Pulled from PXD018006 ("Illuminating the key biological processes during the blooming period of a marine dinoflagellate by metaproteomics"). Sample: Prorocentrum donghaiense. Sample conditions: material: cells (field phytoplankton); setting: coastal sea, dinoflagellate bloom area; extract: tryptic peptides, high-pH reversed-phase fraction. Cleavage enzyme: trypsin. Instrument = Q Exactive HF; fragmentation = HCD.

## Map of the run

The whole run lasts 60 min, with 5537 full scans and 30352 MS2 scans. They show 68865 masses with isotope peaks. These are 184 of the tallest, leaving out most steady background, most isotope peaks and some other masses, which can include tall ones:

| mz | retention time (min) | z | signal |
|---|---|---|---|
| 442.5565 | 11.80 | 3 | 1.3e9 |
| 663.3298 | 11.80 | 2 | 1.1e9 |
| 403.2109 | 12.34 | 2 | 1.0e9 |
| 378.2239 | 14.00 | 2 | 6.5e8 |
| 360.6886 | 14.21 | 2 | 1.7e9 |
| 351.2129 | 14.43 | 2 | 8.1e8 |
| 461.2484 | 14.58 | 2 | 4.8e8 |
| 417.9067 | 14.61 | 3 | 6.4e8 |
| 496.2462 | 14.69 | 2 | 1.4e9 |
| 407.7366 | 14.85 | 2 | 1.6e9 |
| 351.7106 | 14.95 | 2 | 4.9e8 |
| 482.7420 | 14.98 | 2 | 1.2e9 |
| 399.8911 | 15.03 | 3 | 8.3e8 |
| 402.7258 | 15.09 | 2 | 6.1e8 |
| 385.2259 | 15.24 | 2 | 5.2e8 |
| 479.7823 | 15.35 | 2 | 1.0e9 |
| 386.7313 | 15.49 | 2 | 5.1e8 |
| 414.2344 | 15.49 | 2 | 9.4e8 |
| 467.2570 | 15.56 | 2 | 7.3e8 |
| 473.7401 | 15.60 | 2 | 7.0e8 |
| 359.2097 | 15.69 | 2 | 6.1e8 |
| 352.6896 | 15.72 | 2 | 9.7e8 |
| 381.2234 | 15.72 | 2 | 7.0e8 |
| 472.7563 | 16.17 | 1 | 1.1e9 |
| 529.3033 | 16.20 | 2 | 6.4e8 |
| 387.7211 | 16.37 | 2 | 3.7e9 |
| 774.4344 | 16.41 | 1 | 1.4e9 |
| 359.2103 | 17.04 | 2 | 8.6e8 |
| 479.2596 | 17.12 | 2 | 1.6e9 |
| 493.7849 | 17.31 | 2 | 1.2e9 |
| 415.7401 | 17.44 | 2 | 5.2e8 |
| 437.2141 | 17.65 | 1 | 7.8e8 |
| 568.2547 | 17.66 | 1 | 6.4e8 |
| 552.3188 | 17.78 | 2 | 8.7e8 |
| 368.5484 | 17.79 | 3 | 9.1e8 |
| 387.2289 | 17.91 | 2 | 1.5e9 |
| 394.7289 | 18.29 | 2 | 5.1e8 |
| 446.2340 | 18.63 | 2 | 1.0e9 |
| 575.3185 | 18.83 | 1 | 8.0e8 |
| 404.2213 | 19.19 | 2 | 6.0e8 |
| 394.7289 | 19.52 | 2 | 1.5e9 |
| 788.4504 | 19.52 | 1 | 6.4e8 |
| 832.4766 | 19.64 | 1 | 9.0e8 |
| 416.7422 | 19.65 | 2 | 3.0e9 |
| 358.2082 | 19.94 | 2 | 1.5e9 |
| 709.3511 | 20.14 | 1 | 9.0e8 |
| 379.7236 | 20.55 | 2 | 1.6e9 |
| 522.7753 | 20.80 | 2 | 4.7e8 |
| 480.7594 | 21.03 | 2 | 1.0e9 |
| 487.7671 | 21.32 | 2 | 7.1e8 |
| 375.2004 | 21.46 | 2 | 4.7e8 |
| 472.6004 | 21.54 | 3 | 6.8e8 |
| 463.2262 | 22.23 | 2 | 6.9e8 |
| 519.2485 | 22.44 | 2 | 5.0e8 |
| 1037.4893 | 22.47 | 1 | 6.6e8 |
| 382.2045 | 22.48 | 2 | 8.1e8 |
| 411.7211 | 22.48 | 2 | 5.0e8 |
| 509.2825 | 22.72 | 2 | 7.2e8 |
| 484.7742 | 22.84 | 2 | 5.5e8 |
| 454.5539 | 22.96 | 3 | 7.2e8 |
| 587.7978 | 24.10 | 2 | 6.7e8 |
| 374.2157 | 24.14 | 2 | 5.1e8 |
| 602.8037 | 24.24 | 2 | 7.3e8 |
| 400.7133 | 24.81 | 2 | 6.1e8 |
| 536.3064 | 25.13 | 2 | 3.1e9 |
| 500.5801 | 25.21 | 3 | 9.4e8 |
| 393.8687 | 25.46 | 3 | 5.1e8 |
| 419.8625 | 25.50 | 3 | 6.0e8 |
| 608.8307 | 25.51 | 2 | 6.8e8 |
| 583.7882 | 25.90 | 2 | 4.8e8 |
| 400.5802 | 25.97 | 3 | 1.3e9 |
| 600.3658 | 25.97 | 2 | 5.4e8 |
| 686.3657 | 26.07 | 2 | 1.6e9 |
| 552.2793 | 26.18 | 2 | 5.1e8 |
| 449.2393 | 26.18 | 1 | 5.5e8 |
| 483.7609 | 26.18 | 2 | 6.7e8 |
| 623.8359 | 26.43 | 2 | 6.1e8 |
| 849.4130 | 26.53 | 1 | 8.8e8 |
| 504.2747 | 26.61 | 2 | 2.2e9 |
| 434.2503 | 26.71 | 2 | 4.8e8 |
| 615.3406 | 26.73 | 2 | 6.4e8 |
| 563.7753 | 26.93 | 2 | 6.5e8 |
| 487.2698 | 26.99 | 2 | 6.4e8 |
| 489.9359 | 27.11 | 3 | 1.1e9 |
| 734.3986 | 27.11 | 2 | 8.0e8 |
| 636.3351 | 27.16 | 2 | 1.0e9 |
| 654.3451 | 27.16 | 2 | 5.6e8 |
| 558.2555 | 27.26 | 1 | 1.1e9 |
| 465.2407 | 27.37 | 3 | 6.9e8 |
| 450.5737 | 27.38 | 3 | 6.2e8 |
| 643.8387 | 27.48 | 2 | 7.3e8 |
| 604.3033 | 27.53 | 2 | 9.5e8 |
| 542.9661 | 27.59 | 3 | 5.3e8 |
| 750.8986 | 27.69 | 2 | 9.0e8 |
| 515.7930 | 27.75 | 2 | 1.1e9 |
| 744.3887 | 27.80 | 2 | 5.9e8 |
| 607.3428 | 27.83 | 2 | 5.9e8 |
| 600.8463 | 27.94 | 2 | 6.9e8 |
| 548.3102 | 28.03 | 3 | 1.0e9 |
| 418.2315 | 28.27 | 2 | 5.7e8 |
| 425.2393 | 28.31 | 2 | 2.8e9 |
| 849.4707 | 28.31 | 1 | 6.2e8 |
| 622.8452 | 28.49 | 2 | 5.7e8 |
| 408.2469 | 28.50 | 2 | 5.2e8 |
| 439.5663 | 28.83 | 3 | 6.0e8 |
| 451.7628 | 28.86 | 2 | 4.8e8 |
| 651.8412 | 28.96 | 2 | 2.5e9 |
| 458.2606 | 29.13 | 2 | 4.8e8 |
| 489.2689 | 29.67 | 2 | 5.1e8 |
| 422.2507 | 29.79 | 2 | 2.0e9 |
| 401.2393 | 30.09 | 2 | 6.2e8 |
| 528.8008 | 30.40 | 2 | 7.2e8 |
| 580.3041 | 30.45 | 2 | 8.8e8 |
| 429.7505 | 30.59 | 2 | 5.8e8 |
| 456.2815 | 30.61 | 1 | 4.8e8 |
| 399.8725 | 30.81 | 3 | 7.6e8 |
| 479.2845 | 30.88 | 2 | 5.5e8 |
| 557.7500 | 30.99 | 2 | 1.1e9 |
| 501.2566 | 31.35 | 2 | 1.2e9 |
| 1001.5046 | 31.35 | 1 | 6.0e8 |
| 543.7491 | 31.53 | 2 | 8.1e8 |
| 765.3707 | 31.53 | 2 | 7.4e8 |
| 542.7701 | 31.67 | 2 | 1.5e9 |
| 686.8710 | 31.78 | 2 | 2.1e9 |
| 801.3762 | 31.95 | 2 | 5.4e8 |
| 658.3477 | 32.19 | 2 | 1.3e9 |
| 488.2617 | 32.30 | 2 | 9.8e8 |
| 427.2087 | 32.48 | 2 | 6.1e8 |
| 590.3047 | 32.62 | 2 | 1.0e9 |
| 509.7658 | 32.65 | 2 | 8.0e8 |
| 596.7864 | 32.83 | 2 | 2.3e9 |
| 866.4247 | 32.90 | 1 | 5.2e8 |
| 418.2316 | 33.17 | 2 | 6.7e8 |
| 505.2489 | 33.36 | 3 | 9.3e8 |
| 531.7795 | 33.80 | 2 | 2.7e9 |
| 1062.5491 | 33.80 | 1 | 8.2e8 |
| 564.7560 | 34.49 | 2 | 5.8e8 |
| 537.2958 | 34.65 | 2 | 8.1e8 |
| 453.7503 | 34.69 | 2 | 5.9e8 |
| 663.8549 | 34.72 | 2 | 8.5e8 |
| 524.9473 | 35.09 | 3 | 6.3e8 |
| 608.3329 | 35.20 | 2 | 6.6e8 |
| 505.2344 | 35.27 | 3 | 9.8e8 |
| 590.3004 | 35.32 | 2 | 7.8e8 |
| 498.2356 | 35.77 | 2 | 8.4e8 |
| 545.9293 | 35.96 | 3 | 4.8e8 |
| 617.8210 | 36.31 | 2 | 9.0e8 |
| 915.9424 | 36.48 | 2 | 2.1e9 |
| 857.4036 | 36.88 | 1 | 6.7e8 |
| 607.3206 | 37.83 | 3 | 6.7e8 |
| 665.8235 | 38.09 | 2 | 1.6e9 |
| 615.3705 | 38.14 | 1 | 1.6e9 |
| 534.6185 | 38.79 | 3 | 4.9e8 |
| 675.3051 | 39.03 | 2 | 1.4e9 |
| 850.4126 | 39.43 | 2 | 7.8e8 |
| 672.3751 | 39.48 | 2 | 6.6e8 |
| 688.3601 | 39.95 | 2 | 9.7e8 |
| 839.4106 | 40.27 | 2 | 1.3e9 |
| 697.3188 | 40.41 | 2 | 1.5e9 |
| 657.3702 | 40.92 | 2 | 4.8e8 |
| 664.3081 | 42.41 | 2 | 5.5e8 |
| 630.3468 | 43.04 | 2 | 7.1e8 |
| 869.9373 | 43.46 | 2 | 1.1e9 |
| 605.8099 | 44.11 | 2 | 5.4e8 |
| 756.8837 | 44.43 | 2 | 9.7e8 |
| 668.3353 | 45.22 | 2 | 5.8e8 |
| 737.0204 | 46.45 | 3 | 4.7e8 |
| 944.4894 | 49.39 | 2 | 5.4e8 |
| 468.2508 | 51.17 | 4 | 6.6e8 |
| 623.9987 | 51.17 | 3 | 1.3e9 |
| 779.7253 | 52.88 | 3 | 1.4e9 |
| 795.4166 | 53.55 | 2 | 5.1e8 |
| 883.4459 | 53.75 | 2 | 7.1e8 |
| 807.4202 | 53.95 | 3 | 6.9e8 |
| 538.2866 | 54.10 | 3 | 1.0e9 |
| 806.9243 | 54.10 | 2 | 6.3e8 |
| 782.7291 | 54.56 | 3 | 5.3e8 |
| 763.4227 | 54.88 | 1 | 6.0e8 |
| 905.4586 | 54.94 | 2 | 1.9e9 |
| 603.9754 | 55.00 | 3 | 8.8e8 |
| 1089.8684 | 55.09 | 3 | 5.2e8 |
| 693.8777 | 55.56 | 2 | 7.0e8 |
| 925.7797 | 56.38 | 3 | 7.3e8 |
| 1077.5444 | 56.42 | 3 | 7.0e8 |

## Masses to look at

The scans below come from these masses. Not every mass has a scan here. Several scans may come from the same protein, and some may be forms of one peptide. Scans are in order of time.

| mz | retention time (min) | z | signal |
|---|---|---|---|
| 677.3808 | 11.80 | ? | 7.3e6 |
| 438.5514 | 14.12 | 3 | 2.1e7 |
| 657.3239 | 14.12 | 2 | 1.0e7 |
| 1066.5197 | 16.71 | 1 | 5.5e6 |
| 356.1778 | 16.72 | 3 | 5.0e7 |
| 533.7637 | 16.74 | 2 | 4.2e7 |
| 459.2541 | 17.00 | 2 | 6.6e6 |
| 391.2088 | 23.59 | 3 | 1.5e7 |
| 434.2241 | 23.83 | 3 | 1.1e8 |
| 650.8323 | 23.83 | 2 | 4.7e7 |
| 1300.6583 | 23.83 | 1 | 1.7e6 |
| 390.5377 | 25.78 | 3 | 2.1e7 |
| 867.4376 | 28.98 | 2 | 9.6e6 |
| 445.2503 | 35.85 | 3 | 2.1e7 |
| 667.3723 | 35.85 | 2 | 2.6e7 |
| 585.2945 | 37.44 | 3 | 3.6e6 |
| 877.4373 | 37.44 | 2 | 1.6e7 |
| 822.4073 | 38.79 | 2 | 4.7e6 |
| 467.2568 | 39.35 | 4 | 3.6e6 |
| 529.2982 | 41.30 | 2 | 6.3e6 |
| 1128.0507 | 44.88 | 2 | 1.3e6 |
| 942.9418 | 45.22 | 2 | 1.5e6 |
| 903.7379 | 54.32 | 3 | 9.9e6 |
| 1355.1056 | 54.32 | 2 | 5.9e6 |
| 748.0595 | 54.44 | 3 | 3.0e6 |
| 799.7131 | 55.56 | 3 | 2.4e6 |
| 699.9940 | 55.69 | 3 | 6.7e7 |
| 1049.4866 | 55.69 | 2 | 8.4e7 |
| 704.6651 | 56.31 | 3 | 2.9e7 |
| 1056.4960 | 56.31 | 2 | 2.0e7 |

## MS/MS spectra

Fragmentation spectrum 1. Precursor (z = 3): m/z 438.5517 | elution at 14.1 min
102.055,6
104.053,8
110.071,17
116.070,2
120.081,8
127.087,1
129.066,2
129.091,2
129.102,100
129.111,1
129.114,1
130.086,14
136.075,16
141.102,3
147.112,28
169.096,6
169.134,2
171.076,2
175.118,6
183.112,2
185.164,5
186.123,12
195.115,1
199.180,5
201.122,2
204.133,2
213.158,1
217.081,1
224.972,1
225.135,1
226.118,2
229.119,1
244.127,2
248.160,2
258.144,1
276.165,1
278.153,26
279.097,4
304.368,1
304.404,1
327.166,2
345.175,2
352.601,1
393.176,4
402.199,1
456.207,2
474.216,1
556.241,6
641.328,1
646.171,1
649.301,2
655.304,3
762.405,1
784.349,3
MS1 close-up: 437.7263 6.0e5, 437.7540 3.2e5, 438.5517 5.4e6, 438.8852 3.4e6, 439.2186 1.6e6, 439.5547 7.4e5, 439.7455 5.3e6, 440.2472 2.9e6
Best candidate: GKTDKEVYDMK
Confidence in the match: 99%
Other candidates: -
Identified fragments:
mz,ion
102.06,immonium E
104.05,immonium M
129.10,y1-18
130.09,y1-17
136.08,immonium Y
147.11,y1
169.10,b2-17
186.12,b2
278.15,y2
327.17,int. KTD-18
345.18,int. KTD
393.18,y3
402.20,b4
474.22,int. TDKE
556.24,y4
641.33,b6-18
655.30,y5
784.35,y6

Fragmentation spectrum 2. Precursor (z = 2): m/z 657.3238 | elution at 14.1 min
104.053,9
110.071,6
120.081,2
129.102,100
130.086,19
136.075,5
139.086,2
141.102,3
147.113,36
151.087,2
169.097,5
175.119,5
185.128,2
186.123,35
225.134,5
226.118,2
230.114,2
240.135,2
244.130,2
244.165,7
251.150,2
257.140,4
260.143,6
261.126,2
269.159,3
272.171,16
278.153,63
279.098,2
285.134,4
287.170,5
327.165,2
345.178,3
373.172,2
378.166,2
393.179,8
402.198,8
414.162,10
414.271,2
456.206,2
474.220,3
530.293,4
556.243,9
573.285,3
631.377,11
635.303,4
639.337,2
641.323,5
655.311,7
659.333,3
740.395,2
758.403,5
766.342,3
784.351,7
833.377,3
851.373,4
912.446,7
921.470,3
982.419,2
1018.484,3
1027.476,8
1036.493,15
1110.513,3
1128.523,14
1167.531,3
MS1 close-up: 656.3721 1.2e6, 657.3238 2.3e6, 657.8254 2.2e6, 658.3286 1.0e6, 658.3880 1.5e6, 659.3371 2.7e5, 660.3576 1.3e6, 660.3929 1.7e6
Same neutral mass as scan 1, at another charge and at about the same time. Recurring here: scan 1's b2, b4, y1, y2, y3, y4, y5 and y6.
Best candidate: GKTDKEVYDMK
Confidence in the match: 99%
Other candidates: -
Identified fragments:
mz,ion
104.05,immonium M
129.10,y1-18
130.09,y1-17
136.08,immonium Y
147.11,y1
169.10,b2-17
186.12,b2
244.13,int. DK
257.14,b5-17^2+
260.14,y2-18
261.13,y2-17
269.16,b3-18
278.15,y2
279.10,int. YD
287.17,b3
327.17,int. KTD-18
345.18,int. KTD
373.17,int. DKE
378.17,int. VYD
393.18,y3
402.20,b4
474.22,int. TDKE
530.29,b5
556.24,y4
641.32,b6-18
655.31,y5
659.33,b6
740.40,b7-18
758.40,b7
766.34,y6-18
784.35,y6
912.45,y7
921.47,b8
1018.48,b9-18
1027.48,y8
1036.49,b9
1110.51,y9-18
1128.52,y9
1167.53,b10

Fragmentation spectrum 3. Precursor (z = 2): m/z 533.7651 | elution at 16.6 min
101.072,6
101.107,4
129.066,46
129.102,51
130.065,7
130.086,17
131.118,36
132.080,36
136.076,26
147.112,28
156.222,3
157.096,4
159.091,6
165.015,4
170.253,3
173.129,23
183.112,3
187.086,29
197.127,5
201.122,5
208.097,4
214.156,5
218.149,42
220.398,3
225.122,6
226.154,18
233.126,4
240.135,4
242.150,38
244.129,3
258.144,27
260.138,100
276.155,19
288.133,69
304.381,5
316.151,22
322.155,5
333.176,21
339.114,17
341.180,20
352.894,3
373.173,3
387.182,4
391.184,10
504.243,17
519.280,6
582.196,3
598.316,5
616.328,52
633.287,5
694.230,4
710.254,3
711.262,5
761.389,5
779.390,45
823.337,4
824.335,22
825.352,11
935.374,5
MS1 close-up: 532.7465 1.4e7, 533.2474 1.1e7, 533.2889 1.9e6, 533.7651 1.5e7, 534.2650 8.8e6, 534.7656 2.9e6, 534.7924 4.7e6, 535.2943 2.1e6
Best candidate: TWYPKDEK
Confidence in the match: 98%
Other candidates: -
Identified fragments:
mz,ion
101.11,immonium K
129.10,y1-18
130.09,y1-17
136.08,immonium Y
147.11,y1
159.09,immonium W
226.15,int. PK
244.13,int. KD
258.14,y2-18
260.14,y4^2+
276.16,y2
288.13,b2
341.18,int. PKD
373.17,y3-18
387.18,b6-18^2+
391.18,y3
504.24,int. YPKD
519.28,y4
598.32,y5-18
616.33,y5
779.39,y6

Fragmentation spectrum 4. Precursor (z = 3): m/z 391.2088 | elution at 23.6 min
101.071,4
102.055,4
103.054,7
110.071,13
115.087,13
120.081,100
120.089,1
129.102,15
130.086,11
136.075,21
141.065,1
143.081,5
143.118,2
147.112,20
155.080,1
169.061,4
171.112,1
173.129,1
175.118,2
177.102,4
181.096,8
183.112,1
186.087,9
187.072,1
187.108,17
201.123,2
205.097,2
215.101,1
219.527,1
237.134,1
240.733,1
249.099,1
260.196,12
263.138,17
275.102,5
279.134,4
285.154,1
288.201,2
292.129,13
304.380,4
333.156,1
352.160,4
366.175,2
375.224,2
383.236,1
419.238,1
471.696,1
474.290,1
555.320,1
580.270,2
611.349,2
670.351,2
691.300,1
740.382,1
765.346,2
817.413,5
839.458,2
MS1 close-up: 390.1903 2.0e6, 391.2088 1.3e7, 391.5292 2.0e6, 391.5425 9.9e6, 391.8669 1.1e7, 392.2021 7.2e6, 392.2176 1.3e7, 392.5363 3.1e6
Best candidate: FGQVEHVDIK
Confidence in the match: 99%
Other candidates: -
Identified fragments:
mz,ion
101.07,immonium Q
102.06,immonium E
110.07,immonium H
120.08,immonium F
129.10,y1-18
130.09,y1-17
147.11,y1
177.10,a2
186.09,int. GQ
187.11,int. VD-28
205.10,b2
215.10,int. VD
237.13,int. HV
260.20,y2
285.15,int. GQV
333.16,b3
352.16,int. HVD
366.18,int. VEH
375.22,y3
474.29,y4
611.35,y5
740.38,y6
839.46,y7

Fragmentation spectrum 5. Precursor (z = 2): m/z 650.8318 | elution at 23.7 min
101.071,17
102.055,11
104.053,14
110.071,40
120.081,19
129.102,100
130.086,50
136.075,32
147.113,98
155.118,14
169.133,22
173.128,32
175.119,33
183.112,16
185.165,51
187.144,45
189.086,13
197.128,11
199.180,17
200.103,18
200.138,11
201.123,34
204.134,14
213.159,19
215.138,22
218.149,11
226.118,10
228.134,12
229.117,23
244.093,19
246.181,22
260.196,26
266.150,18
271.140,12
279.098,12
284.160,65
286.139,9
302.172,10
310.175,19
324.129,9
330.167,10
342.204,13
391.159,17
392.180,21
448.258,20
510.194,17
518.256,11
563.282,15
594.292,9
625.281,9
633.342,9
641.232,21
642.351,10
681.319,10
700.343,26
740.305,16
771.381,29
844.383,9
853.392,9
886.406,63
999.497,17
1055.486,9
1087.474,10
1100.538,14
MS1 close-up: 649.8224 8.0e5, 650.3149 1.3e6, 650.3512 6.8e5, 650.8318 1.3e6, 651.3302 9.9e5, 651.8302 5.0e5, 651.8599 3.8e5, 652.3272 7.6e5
Best candidate: LSTLDAHDAMVK
Confidence in the match: 99%
Other candidates: -
Identified fragments:
mz,ion
104.05,immonium M
110.07,immonium H
129.10,y1-18
130.09,y1-17
147.11,y1
173.13,a2
183.11,b2-18
187.14,int. TL-28
189.09,int. ST
197.13,int. TL-18
201.12,b2
215.14,int. TL
229.12,int. LD
246.18,y2
284.16,b3-18
302.17,b3
324.13,int. DAH
330.17,int. TLD
448.26,y4
563.28,y5
594.29,y11^2+
700.34,y6
771.38,y7
886.41,y8
999.50,y9
1055.49,b10
1100.54,y10

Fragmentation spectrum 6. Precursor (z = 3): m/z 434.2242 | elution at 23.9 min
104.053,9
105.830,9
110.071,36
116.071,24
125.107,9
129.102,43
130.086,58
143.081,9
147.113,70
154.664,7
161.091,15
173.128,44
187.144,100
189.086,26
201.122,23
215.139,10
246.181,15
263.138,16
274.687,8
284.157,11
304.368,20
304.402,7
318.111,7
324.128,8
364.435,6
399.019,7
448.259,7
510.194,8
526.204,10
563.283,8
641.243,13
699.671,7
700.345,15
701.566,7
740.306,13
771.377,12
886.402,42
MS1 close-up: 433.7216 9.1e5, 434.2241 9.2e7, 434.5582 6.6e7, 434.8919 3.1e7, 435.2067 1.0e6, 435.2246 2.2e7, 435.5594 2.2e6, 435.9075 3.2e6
Same neutral mass as scan 5, at another charge and at about the same time. The peaks in common include that scan's b2, y1, y2, y4, y5, y6, y7 and y8.
Best candidate: LSTLDAHDAMVK
Confidence in the match: 99%
Other candidates: -
Identified fragments:
mz,ion
104.05,immonium M
110.07,immonium H
129.10,y1-18
130.09,y1-17
147.11,y1
161.09,int. ST-28
173.13,a2
187.14,int. TL-28
189.09,int. ST
201.12,b2
215.14,int. TL
246.18,y2
284.16,b3-18
318.11,int. DAM
324.13,int. DAH
448.26,y4
563.28,y5
700.35,y6
771.38,y7
886.40,y8

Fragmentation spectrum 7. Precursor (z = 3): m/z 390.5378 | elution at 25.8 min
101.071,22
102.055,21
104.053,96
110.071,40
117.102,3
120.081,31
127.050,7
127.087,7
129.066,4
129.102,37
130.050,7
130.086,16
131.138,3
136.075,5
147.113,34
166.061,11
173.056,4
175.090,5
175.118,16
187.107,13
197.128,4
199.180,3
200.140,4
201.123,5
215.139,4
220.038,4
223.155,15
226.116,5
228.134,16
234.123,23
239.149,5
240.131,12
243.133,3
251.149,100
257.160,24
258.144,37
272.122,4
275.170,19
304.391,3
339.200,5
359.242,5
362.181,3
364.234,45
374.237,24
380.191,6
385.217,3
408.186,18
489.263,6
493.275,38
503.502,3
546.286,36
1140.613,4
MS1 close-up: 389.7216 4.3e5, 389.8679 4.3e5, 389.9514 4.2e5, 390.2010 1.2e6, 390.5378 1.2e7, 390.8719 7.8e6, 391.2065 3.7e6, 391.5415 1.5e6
Best candidate: LHLEMGDVQK
Confidence in the match: 99%
Other candidates: -
Identified fragments:
mz,ion
101.07,immonium Q
102.06,immonium E
104.05,immonium M
110.07,immonium H
129.10,y1-18
130.09,y1-17
147.11,y1
173.06,int. GD
200.14,int. VQ-28
215.14,int. LE-28
223.16,a2
228.13,int. VQ
243.13,int. LE
251.15,b2
257.16,y2-18
258.14,y2-17
272.12,int. GDV
275.17,y2
362.18,int. HLE-18
364.23,b3
374.24,y3
380.19,int. HLE
489.26,y4
493.28,b4
546.29,y5

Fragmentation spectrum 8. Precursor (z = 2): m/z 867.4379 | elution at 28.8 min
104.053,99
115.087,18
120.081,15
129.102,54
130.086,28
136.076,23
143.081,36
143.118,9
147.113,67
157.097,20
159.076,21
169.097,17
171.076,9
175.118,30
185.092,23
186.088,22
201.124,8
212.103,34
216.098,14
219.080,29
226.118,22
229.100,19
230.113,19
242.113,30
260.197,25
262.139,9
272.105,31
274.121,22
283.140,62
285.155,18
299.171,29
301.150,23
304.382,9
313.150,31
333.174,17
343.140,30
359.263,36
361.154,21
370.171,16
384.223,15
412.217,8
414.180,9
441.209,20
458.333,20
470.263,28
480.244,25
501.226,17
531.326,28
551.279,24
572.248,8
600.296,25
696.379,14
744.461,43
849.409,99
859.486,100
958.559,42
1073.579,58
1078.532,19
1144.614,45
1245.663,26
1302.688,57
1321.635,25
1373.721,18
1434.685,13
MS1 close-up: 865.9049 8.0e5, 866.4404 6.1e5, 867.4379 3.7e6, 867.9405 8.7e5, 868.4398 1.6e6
Best candidate: SPGAVNESAQQIAFADK at M+1
Confidence in the match: 90%
Other candidates: -
Identified fragments:
mz,ion
120.08,immonium F
129.10,y1-18
130.09,y1-17
147.11,y1
157.10,a2
185.09,b2
242.11,b3
262.14,y2
285.16,a4
313.15,b4
333.17,y3
384.22,a5
412.22,b5
480.24,y4
551.28,y5
1321.64,y12

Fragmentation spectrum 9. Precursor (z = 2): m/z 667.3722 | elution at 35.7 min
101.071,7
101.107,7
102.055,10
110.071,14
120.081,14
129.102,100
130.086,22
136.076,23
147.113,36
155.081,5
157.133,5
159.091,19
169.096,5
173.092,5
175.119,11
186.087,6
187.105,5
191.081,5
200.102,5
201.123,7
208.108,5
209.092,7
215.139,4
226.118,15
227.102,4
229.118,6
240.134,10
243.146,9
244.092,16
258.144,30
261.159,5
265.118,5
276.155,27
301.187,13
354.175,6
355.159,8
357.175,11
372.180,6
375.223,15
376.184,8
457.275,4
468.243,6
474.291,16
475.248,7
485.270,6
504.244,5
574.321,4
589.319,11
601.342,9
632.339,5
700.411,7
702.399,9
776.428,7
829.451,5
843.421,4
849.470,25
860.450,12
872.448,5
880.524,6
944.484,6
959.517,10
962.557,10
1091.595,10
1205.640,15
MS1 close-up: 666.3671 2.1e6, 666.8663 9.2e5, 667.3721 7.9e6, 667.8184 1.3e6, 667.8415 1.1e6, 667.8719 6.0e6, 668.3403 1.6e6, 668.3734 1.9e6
Best candidate: KNEIFLDVVEK
Confidence in the match: 99%
Other candidates: -
Identified fragments:
mz,ion
101.11,a1
102.06,immonium E
120.08,immonium F
129.10,y1-18
130.09,y1-17
147.11,y1
201.12,int. LD-28
226.12,b2-17
229.12,int. LD
243.15,b2
244.09,int. NE
258.14,y2-18
261.16,int. IF
276.16,y2
354.18,b3-18
355.16,b3-17
357.18,int. NEI
375.22,y3
376.18,int. FLD
457.28,a4
468.24,b4-17
474.29,y4
485.27,b4
504.24,int. NEIF
589.32,y5
632.34,b5
702.40,y6
843.42,b7-17
849.47,y7
860.45,b7
959.52,b8
962.56,y8
1091.60,y9
1205.64,y10

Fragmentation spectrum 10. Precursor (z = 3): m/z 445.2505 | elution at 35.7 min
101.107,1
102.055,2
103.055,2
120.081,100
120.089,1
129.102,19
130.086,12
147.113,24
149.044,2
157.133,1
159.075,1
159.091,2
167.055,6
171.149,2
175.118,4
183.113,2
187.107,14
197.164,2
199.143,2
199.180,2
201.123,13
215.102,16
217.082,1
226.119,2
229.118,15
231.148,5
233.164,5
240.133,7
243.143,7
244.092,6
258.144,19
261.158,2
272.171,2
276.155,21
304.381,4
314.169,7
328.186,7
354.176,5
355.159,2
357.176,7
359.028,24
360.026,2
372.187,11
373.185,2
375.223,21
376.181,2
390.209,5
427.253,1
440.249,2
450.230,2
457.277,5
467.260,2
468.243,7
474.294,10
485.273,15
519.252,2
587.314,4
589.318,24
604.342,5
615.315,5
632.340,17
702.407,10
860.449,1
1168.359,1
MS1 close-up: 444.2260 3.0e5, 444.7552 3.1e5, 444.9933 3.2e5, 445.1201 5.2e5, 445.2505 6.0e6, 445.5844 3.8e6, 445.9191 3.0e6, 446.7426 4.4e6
The same neutral mass as scan 9, at another charge and at about the same time. The peaks in common include scan 9's b5, b7, y1, y2, y3, y4, y5 and y6.
Best candidate: KNEIFLDVVEK
Confidence in the match: 99%
Other candidates: -
Identified fragments:
mz,ion
101.11,a1
102.06,immonium E
120.08,immonium F
129.10,y1-18
130.09,y1-17
147.11,y1
171.15,int. VV-28
187.11,int. DV-28
199.14,int. VV
201.12,int. LD-28
215.10,int. DV
226.12,b2-17
229.12,int. LD
233.16,int. IF-28
243.14,b2
244.09,int. NE
258.14,y2-18
261.16,int. IF
276.16,y2
314.17,int. DVV
328.19,int. LDV
354.18,b3-18
355.16,b3-17
357.18,int. NEI
372.19,b3
375.22,y3
427.25,int. LDVV
457.28,a4
467.26,b4-18
468.24,b4-17
474.29,y4
485.27,b4
589.32,y5
604.34,a5
615.32,b5-17
632.34,b5
702.41,y6
860.45,b7

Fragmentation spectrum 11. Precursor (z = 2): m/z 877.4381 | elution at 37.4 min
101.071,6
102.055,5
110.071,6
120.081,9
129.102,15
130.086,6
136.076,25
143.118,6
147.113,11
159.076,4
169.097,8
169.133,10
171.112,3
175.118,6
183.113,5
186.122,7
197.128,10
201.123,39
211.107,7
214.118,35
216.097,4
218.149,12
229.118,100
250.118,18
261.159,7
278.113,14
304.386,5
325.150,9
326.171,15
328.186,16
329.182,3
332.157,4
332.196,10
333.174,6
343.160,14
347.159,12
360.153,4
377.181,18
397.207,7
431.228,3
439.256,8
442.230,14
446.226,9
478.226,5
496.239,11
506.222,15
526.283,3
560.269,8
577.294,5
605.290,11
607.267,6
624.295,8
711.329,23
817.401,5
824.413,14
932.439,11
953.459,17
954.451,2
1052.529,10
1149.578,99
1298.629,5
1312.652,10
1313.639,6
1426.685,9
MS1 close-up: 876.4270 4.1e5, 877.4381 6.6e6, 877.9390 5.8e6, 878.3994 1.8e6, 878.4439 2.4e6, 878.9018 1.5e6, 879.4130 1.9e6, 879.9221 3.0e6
Best candidate: VEVNYPVELSQYDAK
Confidence in the match: 99%
Other candidates: -
Identified fragments:
mz,ion
101.07,immonium Q
102.06,immonium E
129.10,y1-18
130.09,y1-17
136.08,immonium Y
147.11,y1
169.13,int. PV-28
186.12,int. VN-28
197.13,int. PV
201.12,a2
211.11,b2-18
214.12,int. VN
216.10,int. SQ
218.15,y2
229.12,b2
250.12,int. NY-28
278.11,int. NY
325.15,int. EVN-18
326.17,int. PVE
328.19,b3
329.18,int. LSQ
333.17,y3
343.16,int. EVN
377.18,int. VNY
439.26,int. PVEL
442.23,b4
478.23,y4-18
496.24,y4
506.22,int. EVNY
526.28,int. PVELS
577.29,a5
605.29,b5
607.27,y5-17
624.30,y5
711.33,y6
824.41,y7
953.46,y8
1052.53,y9
1149.58,y10
1312.65,y11
1426.69,y12

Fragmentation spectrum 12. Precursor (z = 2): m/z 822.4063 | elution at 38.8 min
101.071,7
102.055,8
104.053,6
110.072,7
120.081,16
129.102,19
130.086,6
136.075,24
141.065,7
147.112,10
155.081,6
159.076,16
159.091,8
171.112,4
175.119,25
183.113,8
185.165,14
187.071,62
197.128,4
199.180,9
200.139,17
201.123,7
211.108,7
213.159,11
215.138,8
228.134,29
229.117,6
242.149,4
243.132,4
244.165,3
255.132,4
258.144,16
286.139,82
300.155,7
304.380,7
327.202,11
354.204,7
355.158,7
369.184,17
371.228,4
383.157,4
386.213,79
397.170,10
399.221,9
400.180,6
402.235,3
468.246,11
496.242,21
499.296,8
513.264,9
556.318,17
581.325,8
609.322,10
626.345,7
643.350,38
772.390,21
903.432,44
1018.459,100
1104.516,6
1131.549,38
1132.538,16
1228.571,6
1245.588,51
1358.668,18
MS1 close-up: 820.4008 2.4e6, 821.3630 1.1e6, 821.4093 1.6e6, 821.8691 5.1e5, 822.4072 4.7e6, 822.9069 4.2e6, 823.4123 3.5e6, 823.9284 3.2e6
Best candidate: no reliable match

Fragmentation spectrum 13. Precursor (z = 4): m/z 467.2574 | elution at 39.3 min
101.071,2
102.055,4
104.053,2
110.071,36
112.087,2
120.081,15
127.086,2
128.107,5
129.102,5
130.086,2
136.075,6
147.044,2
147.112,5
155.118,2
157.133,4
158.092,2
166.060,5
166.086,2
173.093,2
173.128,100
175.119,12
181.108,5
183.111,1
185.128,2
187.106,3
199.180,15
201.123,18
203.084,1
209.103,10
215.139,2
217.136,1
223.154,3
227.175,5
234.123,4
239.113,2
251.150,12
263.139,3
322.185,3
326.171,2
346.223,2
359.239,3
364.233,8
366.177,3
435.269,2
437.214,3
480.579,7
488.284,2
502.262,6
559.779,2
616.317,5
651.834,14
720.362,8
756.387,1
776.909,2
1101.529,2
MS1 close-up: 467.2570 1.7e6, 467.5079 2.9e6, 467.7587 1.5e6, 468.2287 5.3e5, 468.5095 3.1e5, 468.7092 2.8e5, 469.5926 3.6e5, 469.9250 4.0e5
Best candidate: SLILHAIDTEREELAR
Confidence in the match: 99%
Other candidates: -
Identified fragments:
mz,ion
102.06,immonium E
110.07,immonium H
112.09,immonium R-17
157.13,int. AI-28
158.09,y1-17
173.13,a2
175.12,y1
181.11,int. HA-28
183.11,b2-18
185.13,int. AI
199.18,int. LI-28
201.12,b2
209.10,int. HA
223.15,int. LH-28
227.18,int. LI
251.15,int. LH
322.19,int. LHA
359.24,y3
364.23,int. ILH
435.27,int. ILHA
437.21,int. HAID
480.58,y12^3+
488.28,y4
502.26,y8^2+
559.78,y9^2+
616.32,y10^2+
651.83,y11^2+
720.36,y12^2+
776.91,y13^2+

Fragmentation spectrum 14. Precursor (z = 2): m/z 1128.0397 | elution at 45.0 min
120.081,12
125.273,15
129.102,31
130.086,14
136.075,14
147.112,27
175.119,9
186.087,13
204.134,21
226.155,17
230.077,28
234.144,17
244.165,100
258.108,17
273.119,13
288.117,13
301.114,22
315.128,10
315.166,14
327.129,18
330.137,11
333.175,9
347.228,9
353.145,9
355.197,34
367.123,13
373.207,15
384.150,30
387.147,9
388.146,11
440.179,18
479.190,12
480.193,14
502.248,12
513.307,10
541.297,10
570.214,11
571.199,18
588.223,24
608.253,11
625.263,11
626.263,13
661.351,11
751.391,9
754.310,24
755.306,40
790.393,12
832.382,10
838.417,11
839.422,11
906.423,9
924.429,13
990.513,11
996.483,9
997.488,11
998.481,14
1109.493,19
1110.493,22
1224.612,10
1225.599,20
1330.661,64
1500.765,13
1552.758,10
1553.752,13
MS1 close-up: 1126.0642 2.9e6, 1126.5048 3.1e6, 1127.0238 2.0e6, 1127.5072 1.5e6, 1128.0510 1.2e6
Best candidate: NDASEAINNVLDSASSTSELSK at M+3
Confidence in the match: 95%
Other candidates: -
Identified fragments:
mz,ion
129.10,y1-18
130.09,y1-17
147.11,y1
230.08,b2
234.14,y2
273.12,a3
288.12,int. ASE
301.11,b3
347.23,y3
388.15,b4
570.21,b6-18
571.20,b6-17
588.22,b6
838.42,y8
839.42,y8 M+1
996.48,y10
997.49,y10 M+1

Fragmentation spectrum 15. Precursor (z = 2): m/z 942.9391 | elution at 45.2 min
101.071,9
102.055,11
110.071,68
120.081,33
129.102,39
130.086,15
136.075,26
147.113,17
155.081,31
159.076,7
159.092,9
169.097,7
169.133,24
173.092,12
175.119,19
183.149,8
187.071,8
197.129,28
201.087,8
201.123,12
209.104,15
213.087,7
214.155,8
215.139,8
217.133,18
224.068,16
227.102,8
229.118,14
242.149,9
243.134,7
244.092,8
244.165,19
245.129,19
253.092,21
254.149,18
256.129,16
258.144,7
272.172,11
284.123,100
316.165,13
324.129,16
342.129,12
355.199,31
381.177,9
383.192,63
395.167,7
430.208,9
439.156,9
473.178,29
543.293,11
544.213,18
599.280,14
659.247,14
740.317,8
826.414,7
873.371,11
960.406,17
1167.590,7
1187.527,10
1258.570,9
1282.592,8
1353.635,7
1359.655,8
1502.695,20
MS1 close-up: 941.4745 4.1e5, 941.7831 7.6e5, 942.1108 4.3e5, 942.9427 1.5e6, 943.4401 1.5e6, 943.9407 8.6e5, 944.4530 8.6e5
Best candidate: VPGEPFANLSTLDAHDAM
Confidence in the match: 99%
Other candidates: -
Identified fragments:
mz,ion
102.06,immonium E
110.07,immonium H
120.08,immonium F
169.13,a2
197.13,b2
254.15,b3
284.12,int. PGE
316.17,int. PFA
324.13,int. DAH
355.20,a4
381.18,int. PGEP
383.19,b4
395.17,int. AHDA
430.21,int. PFAN
439.16,int. DAHD
473.18,y4
543.29,int. PFANL
544.21,y5
599.28,int. PGEPFA
659.25,y6
873.37,y8
960.41,y9
1187.53,y11
1258.57,y12
1502.70,y14

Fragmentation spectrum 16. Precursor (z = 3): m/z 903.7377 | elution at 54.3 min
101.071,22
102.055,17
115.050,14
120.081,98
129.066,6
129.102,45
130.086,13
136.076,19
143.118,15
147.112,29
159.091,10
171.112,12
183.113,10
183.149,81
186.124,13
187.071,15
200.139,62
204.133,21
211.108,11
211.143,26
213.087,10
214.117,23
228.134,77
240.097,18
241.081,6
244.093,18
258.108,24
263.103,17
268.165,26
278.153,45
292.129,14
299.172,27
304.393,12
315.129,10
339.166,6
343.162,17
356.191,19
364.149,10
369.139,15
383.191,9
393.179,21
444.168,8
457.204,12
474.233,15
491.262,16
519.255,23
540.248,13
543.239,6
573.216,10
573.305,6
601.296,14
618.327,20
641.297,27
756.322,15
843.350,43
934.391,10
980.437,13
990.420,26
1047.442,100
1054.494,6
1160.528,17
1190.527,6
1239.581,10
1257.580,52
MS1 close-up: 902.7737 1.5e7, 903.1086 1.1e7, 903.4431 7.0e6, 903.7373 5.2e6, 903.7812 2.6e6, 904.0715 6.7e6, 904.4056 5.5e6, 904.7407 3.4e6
Best candidate: NLAGYVGEEQEFDPLGFSDTFDMK
Confidence in the match: 99%
Other candidates: -
Identified fragments:
mz,ion
101.07,immonium Q
102.06,immonium E
120.08,immonium F
129.07,int. AG
129.10,y1-18
130.09,y1-17
136.08,immonium Y
143.12,int. LG-28
147.11,y1
171.11,int. LG
183.15,int. PL-28
187.07,int. GE
200.14,a2
211.11,b2-17
211.14,int. PL
213.09,int. DP
228.13,b2
240.10,int. EQ-18
258.11,int. EQ
263.10,int. FD
268.17,int. PLG
278.15,y2
292.13,int. AGY
299.17,b3
339.17,b4-17
356.19,b4
364.15,int. DTF
383.19,int. DPLG
393.18,y3
491.26,a5
519.26,b5
540.25,y4
601.30,b6-17
618.33,b6
641.30,y5
756.32,y6
843.35,y7
990.42,y8
1047.44,y9
1160.53,y10
1190.53,b11
1257.58,y11

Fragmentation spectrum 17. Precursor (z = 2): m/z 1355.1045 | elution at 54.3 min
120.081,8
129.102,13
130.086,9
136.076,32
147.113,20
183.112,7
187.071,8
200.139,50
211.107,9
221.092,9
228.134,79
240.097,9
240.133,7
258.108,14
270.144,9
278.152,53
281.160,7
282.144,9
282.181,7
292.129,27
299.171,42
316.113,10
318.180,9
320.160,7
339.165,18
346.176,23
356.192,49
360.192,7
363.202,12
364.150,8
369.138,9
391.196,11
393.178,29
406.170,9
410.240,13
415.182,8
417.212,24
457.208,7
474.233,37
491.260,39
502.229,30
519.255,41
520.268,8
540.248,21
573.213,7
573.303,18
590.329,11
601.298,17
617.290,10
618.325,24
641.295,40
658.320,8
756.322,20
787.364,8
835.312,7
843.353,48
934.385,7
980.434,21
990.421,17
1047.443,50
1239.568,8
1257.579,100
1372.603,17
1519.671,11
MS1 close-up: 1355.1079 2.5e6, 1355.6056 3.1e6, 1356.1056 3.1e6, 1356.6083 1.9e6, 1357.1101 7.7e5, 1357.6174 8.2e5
The same neutral mass as scan 16, at another charge and at about the same time. The peaks in common include that scan's y3, y4, y5, y6, y7, y8, y9 and y11.
Best candidate: NLAGYVGEEQEFDPLGFSDTFDMK
Confidence in the match: 99%
Other candidates: -
Identified fragments:
mz,ion
120.08,immonium F
129.10,y1-18
130.09,y1-17
136.08,immonium Y
147.11,y1
187.07,int. GE
200.14,a2
211.11,b2-17
221.09,int. GY
228.13,b2
240.10,int. EQ-18
258.11,int. EQ
278.15,y2
281.16,b3-18
282.14,b3-17
292.13,int. AGY
299.17,b3
316.11,int. GEE
318.18,int. LGF
320.16,int. GYV
339.17,b4-17
356.19,b4
364.15,int. DTF
391.20,int. AGYV
393.18,y3
415.18,int. VGEE
491.26,a5
502.23,b5-17
519.26,b5
540.25,y4
590.33,a6
601.30,b6-17
617.29,int. PLGFSD
618.33,b6
641.30,y5
658.32,b7-17
756.32,y6
787.36,b8-17
843.35,y7
990.42,y8
1047.44,y9
1239.57,y11-18
1257.58,y11
1372.60,y12
1519.67,y13

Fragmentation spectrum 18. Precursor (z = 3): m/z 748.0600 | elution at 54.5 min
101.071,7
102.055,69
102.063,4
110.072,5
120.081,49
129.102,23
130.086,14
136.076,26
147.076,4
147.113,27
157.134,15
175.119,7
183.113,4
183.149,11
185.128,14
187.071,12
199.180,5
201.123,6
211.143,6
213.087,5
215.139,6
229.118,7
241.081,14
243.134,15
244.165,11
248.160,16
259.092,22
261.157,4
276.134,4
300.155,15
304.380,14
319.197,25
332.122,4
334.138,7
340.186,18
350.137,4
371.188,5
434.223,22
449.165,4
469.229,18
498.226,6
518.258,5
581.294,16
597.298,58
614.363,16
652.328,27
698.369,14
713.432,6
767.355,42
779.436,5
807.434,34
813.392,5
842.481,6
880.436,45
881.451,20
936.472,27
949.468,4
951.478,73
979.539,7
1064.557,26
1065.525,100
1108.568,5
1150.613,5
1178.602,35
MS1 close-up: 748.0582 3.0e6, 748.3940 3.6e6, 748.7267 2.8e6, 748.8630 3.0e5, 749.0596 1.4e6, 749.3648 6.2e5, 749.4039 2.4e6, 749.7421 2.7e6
Best candidate: RPDEVPIEELLAIDAFDATK
Confidence in the match: 99%
Other candidates: -
Identified fragments:
mz,ion
102.06,immonium E
120.08,immonium F
129.10,y1-18
130.09,y1-17
147.11,y1
157.13,int. LA-28
183.15,int. PI-28
185.13,int. LA
187.07,int. DA
201.12,int. EV-28
211.14,int. PI
213.09,int. PD
215.14,int. IE-28
229.12,int. EV
241.08,int. EE-18
243.13,int. IE
248.16,y2
259.09,int. EE
300.16,int. AID
319.20,y3
334.14,int. DAF
340.19,int. PIE
434.22,y4
449.17,int. DAFD
469.23,int. PIEE
498.23,b4
581.29,y5
597.30,b5
652.33,y6
767.36,y7
779.44,a7
807.43,b7
880.44,y8
936.47,b8
951.48,y9
1064.56,y10
1065.53,b9
1150.61,a10
1178.60,b10

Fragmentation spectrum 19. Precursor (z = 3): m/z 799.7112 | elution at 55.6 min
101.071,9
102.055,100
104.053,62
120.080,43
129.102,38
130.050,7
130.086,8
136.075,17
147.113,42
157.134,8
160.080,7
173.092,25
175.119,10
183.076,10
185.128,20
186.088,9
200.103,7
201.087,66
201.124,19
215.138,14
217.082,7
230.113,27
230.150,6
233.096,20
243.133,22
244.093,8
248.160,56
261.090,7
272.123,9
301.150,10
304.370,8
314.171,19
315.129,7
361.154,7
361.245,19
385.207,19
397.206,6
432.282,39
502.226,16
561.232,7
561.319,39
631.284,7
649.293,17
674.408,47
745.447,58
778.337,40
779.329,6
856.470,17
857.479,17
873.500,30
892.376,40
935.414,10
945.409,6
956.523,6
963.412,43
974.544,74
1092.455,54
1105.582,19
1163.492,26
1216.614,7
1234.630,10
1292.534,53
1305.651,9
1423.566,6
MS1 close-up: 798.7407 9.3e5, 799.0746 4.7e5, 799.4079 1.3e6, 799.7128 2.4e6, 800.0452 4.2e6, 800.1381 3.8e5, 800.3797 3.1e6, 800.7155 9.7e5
Best candidate: not identified

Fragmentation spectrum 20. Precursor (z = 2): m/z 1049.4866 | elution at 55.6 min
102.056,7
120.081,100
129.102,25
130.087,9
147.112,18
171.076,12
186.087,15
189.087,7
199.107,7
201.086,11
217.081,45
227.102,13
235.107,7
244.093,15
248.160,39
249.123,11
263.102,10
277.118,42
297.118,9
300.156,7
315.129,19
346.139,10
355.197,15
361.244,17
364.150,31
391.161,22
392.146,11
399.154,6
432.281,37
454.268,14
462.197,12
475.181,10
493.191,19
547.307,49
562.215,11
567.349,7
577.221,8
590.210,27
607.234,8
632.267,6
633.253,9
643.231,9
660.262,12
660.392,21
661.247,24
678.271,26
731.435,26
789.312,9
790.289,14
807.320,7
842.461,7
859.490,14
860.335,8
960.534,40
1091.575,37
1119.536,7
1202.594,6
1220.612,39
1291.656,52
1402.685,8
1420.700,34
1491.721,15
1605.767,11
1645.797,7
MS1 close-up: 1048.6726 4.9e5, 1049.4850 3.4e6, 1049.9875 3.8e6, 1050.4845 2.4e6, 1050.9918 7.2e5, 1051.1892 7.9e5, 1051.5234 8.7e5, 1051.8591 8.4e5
Best candidate: TDFENAEAEMTQAIEALSK
Confidence in the match: 99%
Other candidates: -
Identified fragments:
mz,ion
102.06,immonium E
120.08,immonium F
129.10,y1-18
130.09,y1-17
147.11,y1
186.09,int. NA
189.09,a2
201.09,int. AE
217.08,b2
235.11,int. DF-28
244.09,int. EN
249.12,int. FE-28
263.10,int. DF
277.12,int. FE
297.12,int. ENA-18
315.13,int. ENA
346.14,b3-18
364.15,b3
391.16,int. FEN
392.15,int. DFE
462.20,int. FENA
475.18,b4-18
493.19,b4
547.31,y5
590.21,b5-17
607.23,b5
660.26,b6-18
660.39,y6
661.25,b6-17
678.27,b6
731.44,y7
790.29,b7-17
807.32,b7
842.46,y8-17
859.49,y8
860.34,b8-18
960.53,y9
1091.58,y10
1220.61,y11
1291.66,y12
1402.69,y13-18
1420.70,y13
1491.72,y14
1605.77,y15

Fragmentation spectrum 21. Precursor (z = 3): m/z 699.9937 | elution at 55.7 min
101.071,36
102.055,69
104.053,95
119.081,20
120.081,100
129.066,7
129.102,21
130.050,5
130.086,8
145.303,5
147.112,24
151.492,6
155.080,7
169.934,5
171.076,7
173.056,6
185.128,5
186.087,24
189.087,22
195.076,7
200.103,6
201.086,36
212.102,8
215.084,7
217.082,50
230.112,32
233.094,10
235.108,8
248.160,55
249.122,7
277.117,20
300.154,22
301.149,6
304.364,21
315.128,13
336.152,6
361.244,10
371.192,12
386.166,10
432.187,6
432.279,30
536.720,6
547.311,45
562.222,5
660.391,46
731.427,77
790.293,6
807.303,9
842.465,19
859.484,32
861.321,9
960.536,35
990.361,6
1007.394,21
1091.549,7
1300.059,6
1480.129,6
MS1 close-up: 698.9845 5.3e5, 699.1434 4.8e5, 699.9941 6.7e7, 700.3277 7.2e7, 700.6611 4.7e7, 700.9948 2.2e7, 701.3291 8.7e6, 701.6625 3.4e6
Same neutral mass as scan 20, at another charge and at about the same time. Shared peaks include that scan's b2, b7, y1, y5, y6, y7, y8 and y9.
Best candidate: TDFENAEAEMTQAIEALSK
Confidence in the match: 99%
Other candidates: -
Identified fragments:
mz,ion
101.07,immonium Q
102.06,immonium E
104.05,immonium M
120.08,immonium F
129.10,y1-18
130.09,y1-17
147.11,y1
185.13,int. AI
186.09,int. NA
189.09,a2
200.10,int. QA
201.09,int. AE
212.10,int. TQ-18
215.08,int. MT-18
217.08,b2
230.11,int. TQ
233.09,int. MT
249.12,int. FE-28
277.12,int. FE
301.15,int. TQA
315.13,int. ENA
336.15,a3
386.17,int. NAEA
547.31,y5
660.39,y6
731.43,y7
790.29,b7-17
807.30,b7
842.47,y8-17
859.48,y8
861.32,b8-17
960.54,y9
990.36,b9-17
1007.39,b9

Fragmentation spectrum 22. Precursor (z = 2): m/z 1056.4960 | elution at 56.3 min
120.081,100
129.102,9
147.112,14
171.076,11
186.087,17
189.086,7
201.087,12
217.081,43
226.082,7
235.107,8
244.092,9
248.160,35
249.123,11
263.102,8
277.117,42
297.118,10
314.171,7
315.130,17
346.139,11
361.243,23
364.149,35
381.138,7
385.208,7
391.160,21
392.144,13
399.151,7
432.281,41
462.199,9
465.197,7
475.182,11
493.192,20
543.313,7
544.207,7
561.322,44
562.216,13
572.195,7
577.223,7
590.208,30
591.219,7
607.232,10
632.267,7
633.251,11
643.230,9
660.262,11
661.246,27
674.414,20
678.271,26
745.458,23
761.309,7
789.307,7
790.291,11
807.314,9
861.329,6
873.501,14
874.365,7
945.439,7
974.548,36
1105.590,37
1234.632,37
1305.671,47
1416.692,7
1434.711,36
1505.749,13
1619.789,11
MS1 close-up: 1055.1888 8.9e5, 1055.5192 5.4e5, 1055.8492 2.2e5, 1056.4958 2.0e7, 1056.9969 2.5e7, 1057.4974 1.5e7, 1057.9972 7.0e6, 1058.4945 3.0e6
Best candidate: not identified

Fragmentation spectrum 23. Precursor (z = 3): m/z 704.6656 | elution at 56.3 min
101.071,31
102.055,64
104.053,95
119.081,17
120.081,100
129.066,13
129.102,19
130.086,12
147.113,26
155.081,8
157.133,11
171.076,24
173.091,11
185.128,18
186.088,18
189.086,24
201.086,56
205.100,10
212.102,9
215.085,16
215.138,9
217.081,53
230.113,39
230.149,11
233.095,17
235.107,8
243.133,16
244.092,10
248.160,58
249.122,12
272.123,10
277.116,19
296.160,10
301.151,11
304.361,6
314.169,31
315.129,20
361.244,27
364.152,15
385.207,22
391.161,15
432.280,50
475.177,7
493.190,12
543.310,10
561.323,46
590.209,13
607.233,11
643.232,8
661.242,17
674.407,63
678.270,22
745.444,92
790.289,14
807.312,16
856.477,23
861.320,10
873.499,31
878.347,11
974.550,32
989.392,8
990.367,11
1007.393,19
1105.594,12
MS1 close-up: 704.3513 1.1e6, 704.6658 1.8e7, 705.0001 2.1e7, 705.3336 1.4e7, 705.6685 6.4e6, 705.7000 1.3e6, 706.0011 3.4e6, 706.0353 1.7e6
Best candidate: unknown

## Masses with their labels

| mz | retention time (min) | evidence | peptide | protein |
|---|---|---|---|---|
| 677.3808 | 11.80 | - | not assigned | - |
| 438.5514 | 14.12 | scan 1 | GKTDKEVYDMK | Plastid light harvesting protein (A0ABN9WVS4) |
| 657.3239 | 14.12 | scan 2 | GKTDKEVYDMK | Plastid light harvesting protein (A0ABN9WVS4) |
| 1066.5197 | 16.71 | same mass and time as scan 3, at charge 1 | TWYPKDEK | Plastid light harvesting protein (A0ABN9WVS4) |
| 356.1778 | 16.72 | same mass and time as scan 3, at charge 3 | TWYPKDEK | Plastid light harvesting protein (A0ABN9WVS4) |
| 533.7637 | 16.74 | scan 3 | TWYPKDEK | Plastid light harvesting protein (A0ABN9WVS4) |
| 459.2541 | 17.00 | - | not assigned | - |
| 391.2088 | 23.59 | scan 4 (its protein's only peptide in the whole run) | FGQVEHVDIK | RRM domain-containing protein (A0ABN9RNI2) (rests on one peptide) |
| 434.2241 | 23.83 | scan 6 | LSTLDAHDAMVK | Plastid light harvesting protein (A0ABN9WVS4) |
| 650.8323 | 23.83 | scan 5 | LSTLDAHDAMVK | Plastid light harvesting protein (A0ABN9WVS4) |
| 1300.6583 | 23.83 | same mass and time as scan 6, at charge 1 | LSTLDAHDAMVK | Plastid light harvesting protein (A0ABN9WVS4) |
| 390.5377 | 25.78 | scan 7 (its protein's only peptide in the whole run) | LHLEMGDVQK | COP9 signalosome complex subunit 2 (A0ABN9U616) (rests on one peptide) |
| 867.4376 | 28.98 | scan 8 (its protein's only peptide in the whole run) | SPGAVNESAQQIAFADK at M+1 | CobW C-terminal domain-containing protein (A0ABN9UIC9) (rests on one peptide) |
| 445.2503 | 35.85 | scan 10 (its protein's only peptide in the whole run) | KNEIFLDVVEK | MHD domain-containing protein (A0ABN9RQT0) (rests on one peptide) |
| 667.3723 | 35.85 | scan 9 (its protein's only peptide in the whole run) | KNEIFLDVVEK | MHD domain-containing protein (A0ABN9RQT0) (rests on one peptide) |
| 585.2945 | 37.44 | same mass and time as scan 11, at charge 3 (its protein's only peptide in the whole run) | VEVNYPVELSQYDAK | D-xylose 1-dehydrogenase (NADP(+), D-xylono-1,5-lactone-forming) (A0ABN9VEW8) (rests on one peptide) |
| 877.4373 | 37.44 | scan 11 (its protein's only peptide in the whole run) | VEVNYPVELSQYDAK | D-xylose 1-dehydrogenase (NADP(+), D-xylono-1,5-lactone-forming) (A0ABN9VEW8) (rests on one peptide) |
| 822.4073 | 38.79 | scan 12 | not assigned | - |
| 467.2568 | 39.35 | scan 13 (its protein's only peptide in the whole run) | SLILHAIDTEREELAR | RRM domain-containing protein (A0ABN9S298) (rests on one peptide) |
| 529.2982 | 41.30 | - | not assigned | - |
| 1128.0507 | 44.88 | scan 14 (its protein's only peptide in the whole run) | NDASEAINNVLDSASSTSELSK at M+3 | COP9 signalosome complex subunit 2 (A0ABN9U616) (rests on one peptide) |
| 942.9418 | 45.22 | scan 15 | VPGEPFANLSTLDAHDAM | Plastid light harvesting protein (A0ABN9WVS4) |
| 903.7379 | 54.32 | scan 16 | NLAGYVGEEQEFDPLGFSDTFDMK | Plastid light harvesting protein (A0ABN9WVS4) |
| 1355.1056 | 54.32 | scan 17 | NLAGYVGEEQEFDPLGFSDTFDMK | Plastid light harvesting protein (A0ABN9WVS4) |
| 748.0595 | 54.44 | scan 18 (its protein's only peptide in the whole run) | RPDEVPIEELLAIDAFDATK | CobW C-terminal domain-containing protein (A0ABN9UIC9) (rests on one peptide) |
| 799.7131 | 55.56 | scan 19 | not assigned | - |
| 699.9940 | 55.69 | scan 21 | TDFENAEAEMTQAIEALSK | Uncharacterized protein (A0ABN9WGQ0) |
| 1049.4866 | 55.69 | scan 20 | TDFENAEAEMTQAIEALSK | Uncharacterized protein (A0ABN9WGQ0) |
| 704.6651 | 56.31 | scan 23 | not assigned | - |
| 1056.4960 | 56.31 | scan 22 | not assigned | - |

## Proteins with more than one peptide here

- Scans 1, 2, 3, 5, 6, 15, 16 and 17: 5 peptides of Plastid light harvesting protein (PCOR1329_LOCUS71005, A0ABN9WVS4, Prorocentrum cordatum). These scans cover residues 403-410, 519-529, 1023-1042 and 1183-1206 of its 1382 residues.
- Scans 7 and 14: 2 peptides of COP9 signalosome complex subunit 2 (PCOR1329_LOCUS44665, A0ABN9U616, Prorocentrum cordatum). These scans cover residues 110-131 and 162-171 of its 246 residues.
- Scans 8 and 18: 2 peptides of CobW C-terminal domain-containing protein (PCOR1329_LOCUS48801, A0ABN9UIC9, Prorocentrum cordatum). These scans cover residues 292-308 and 346-365 of its 523 residues.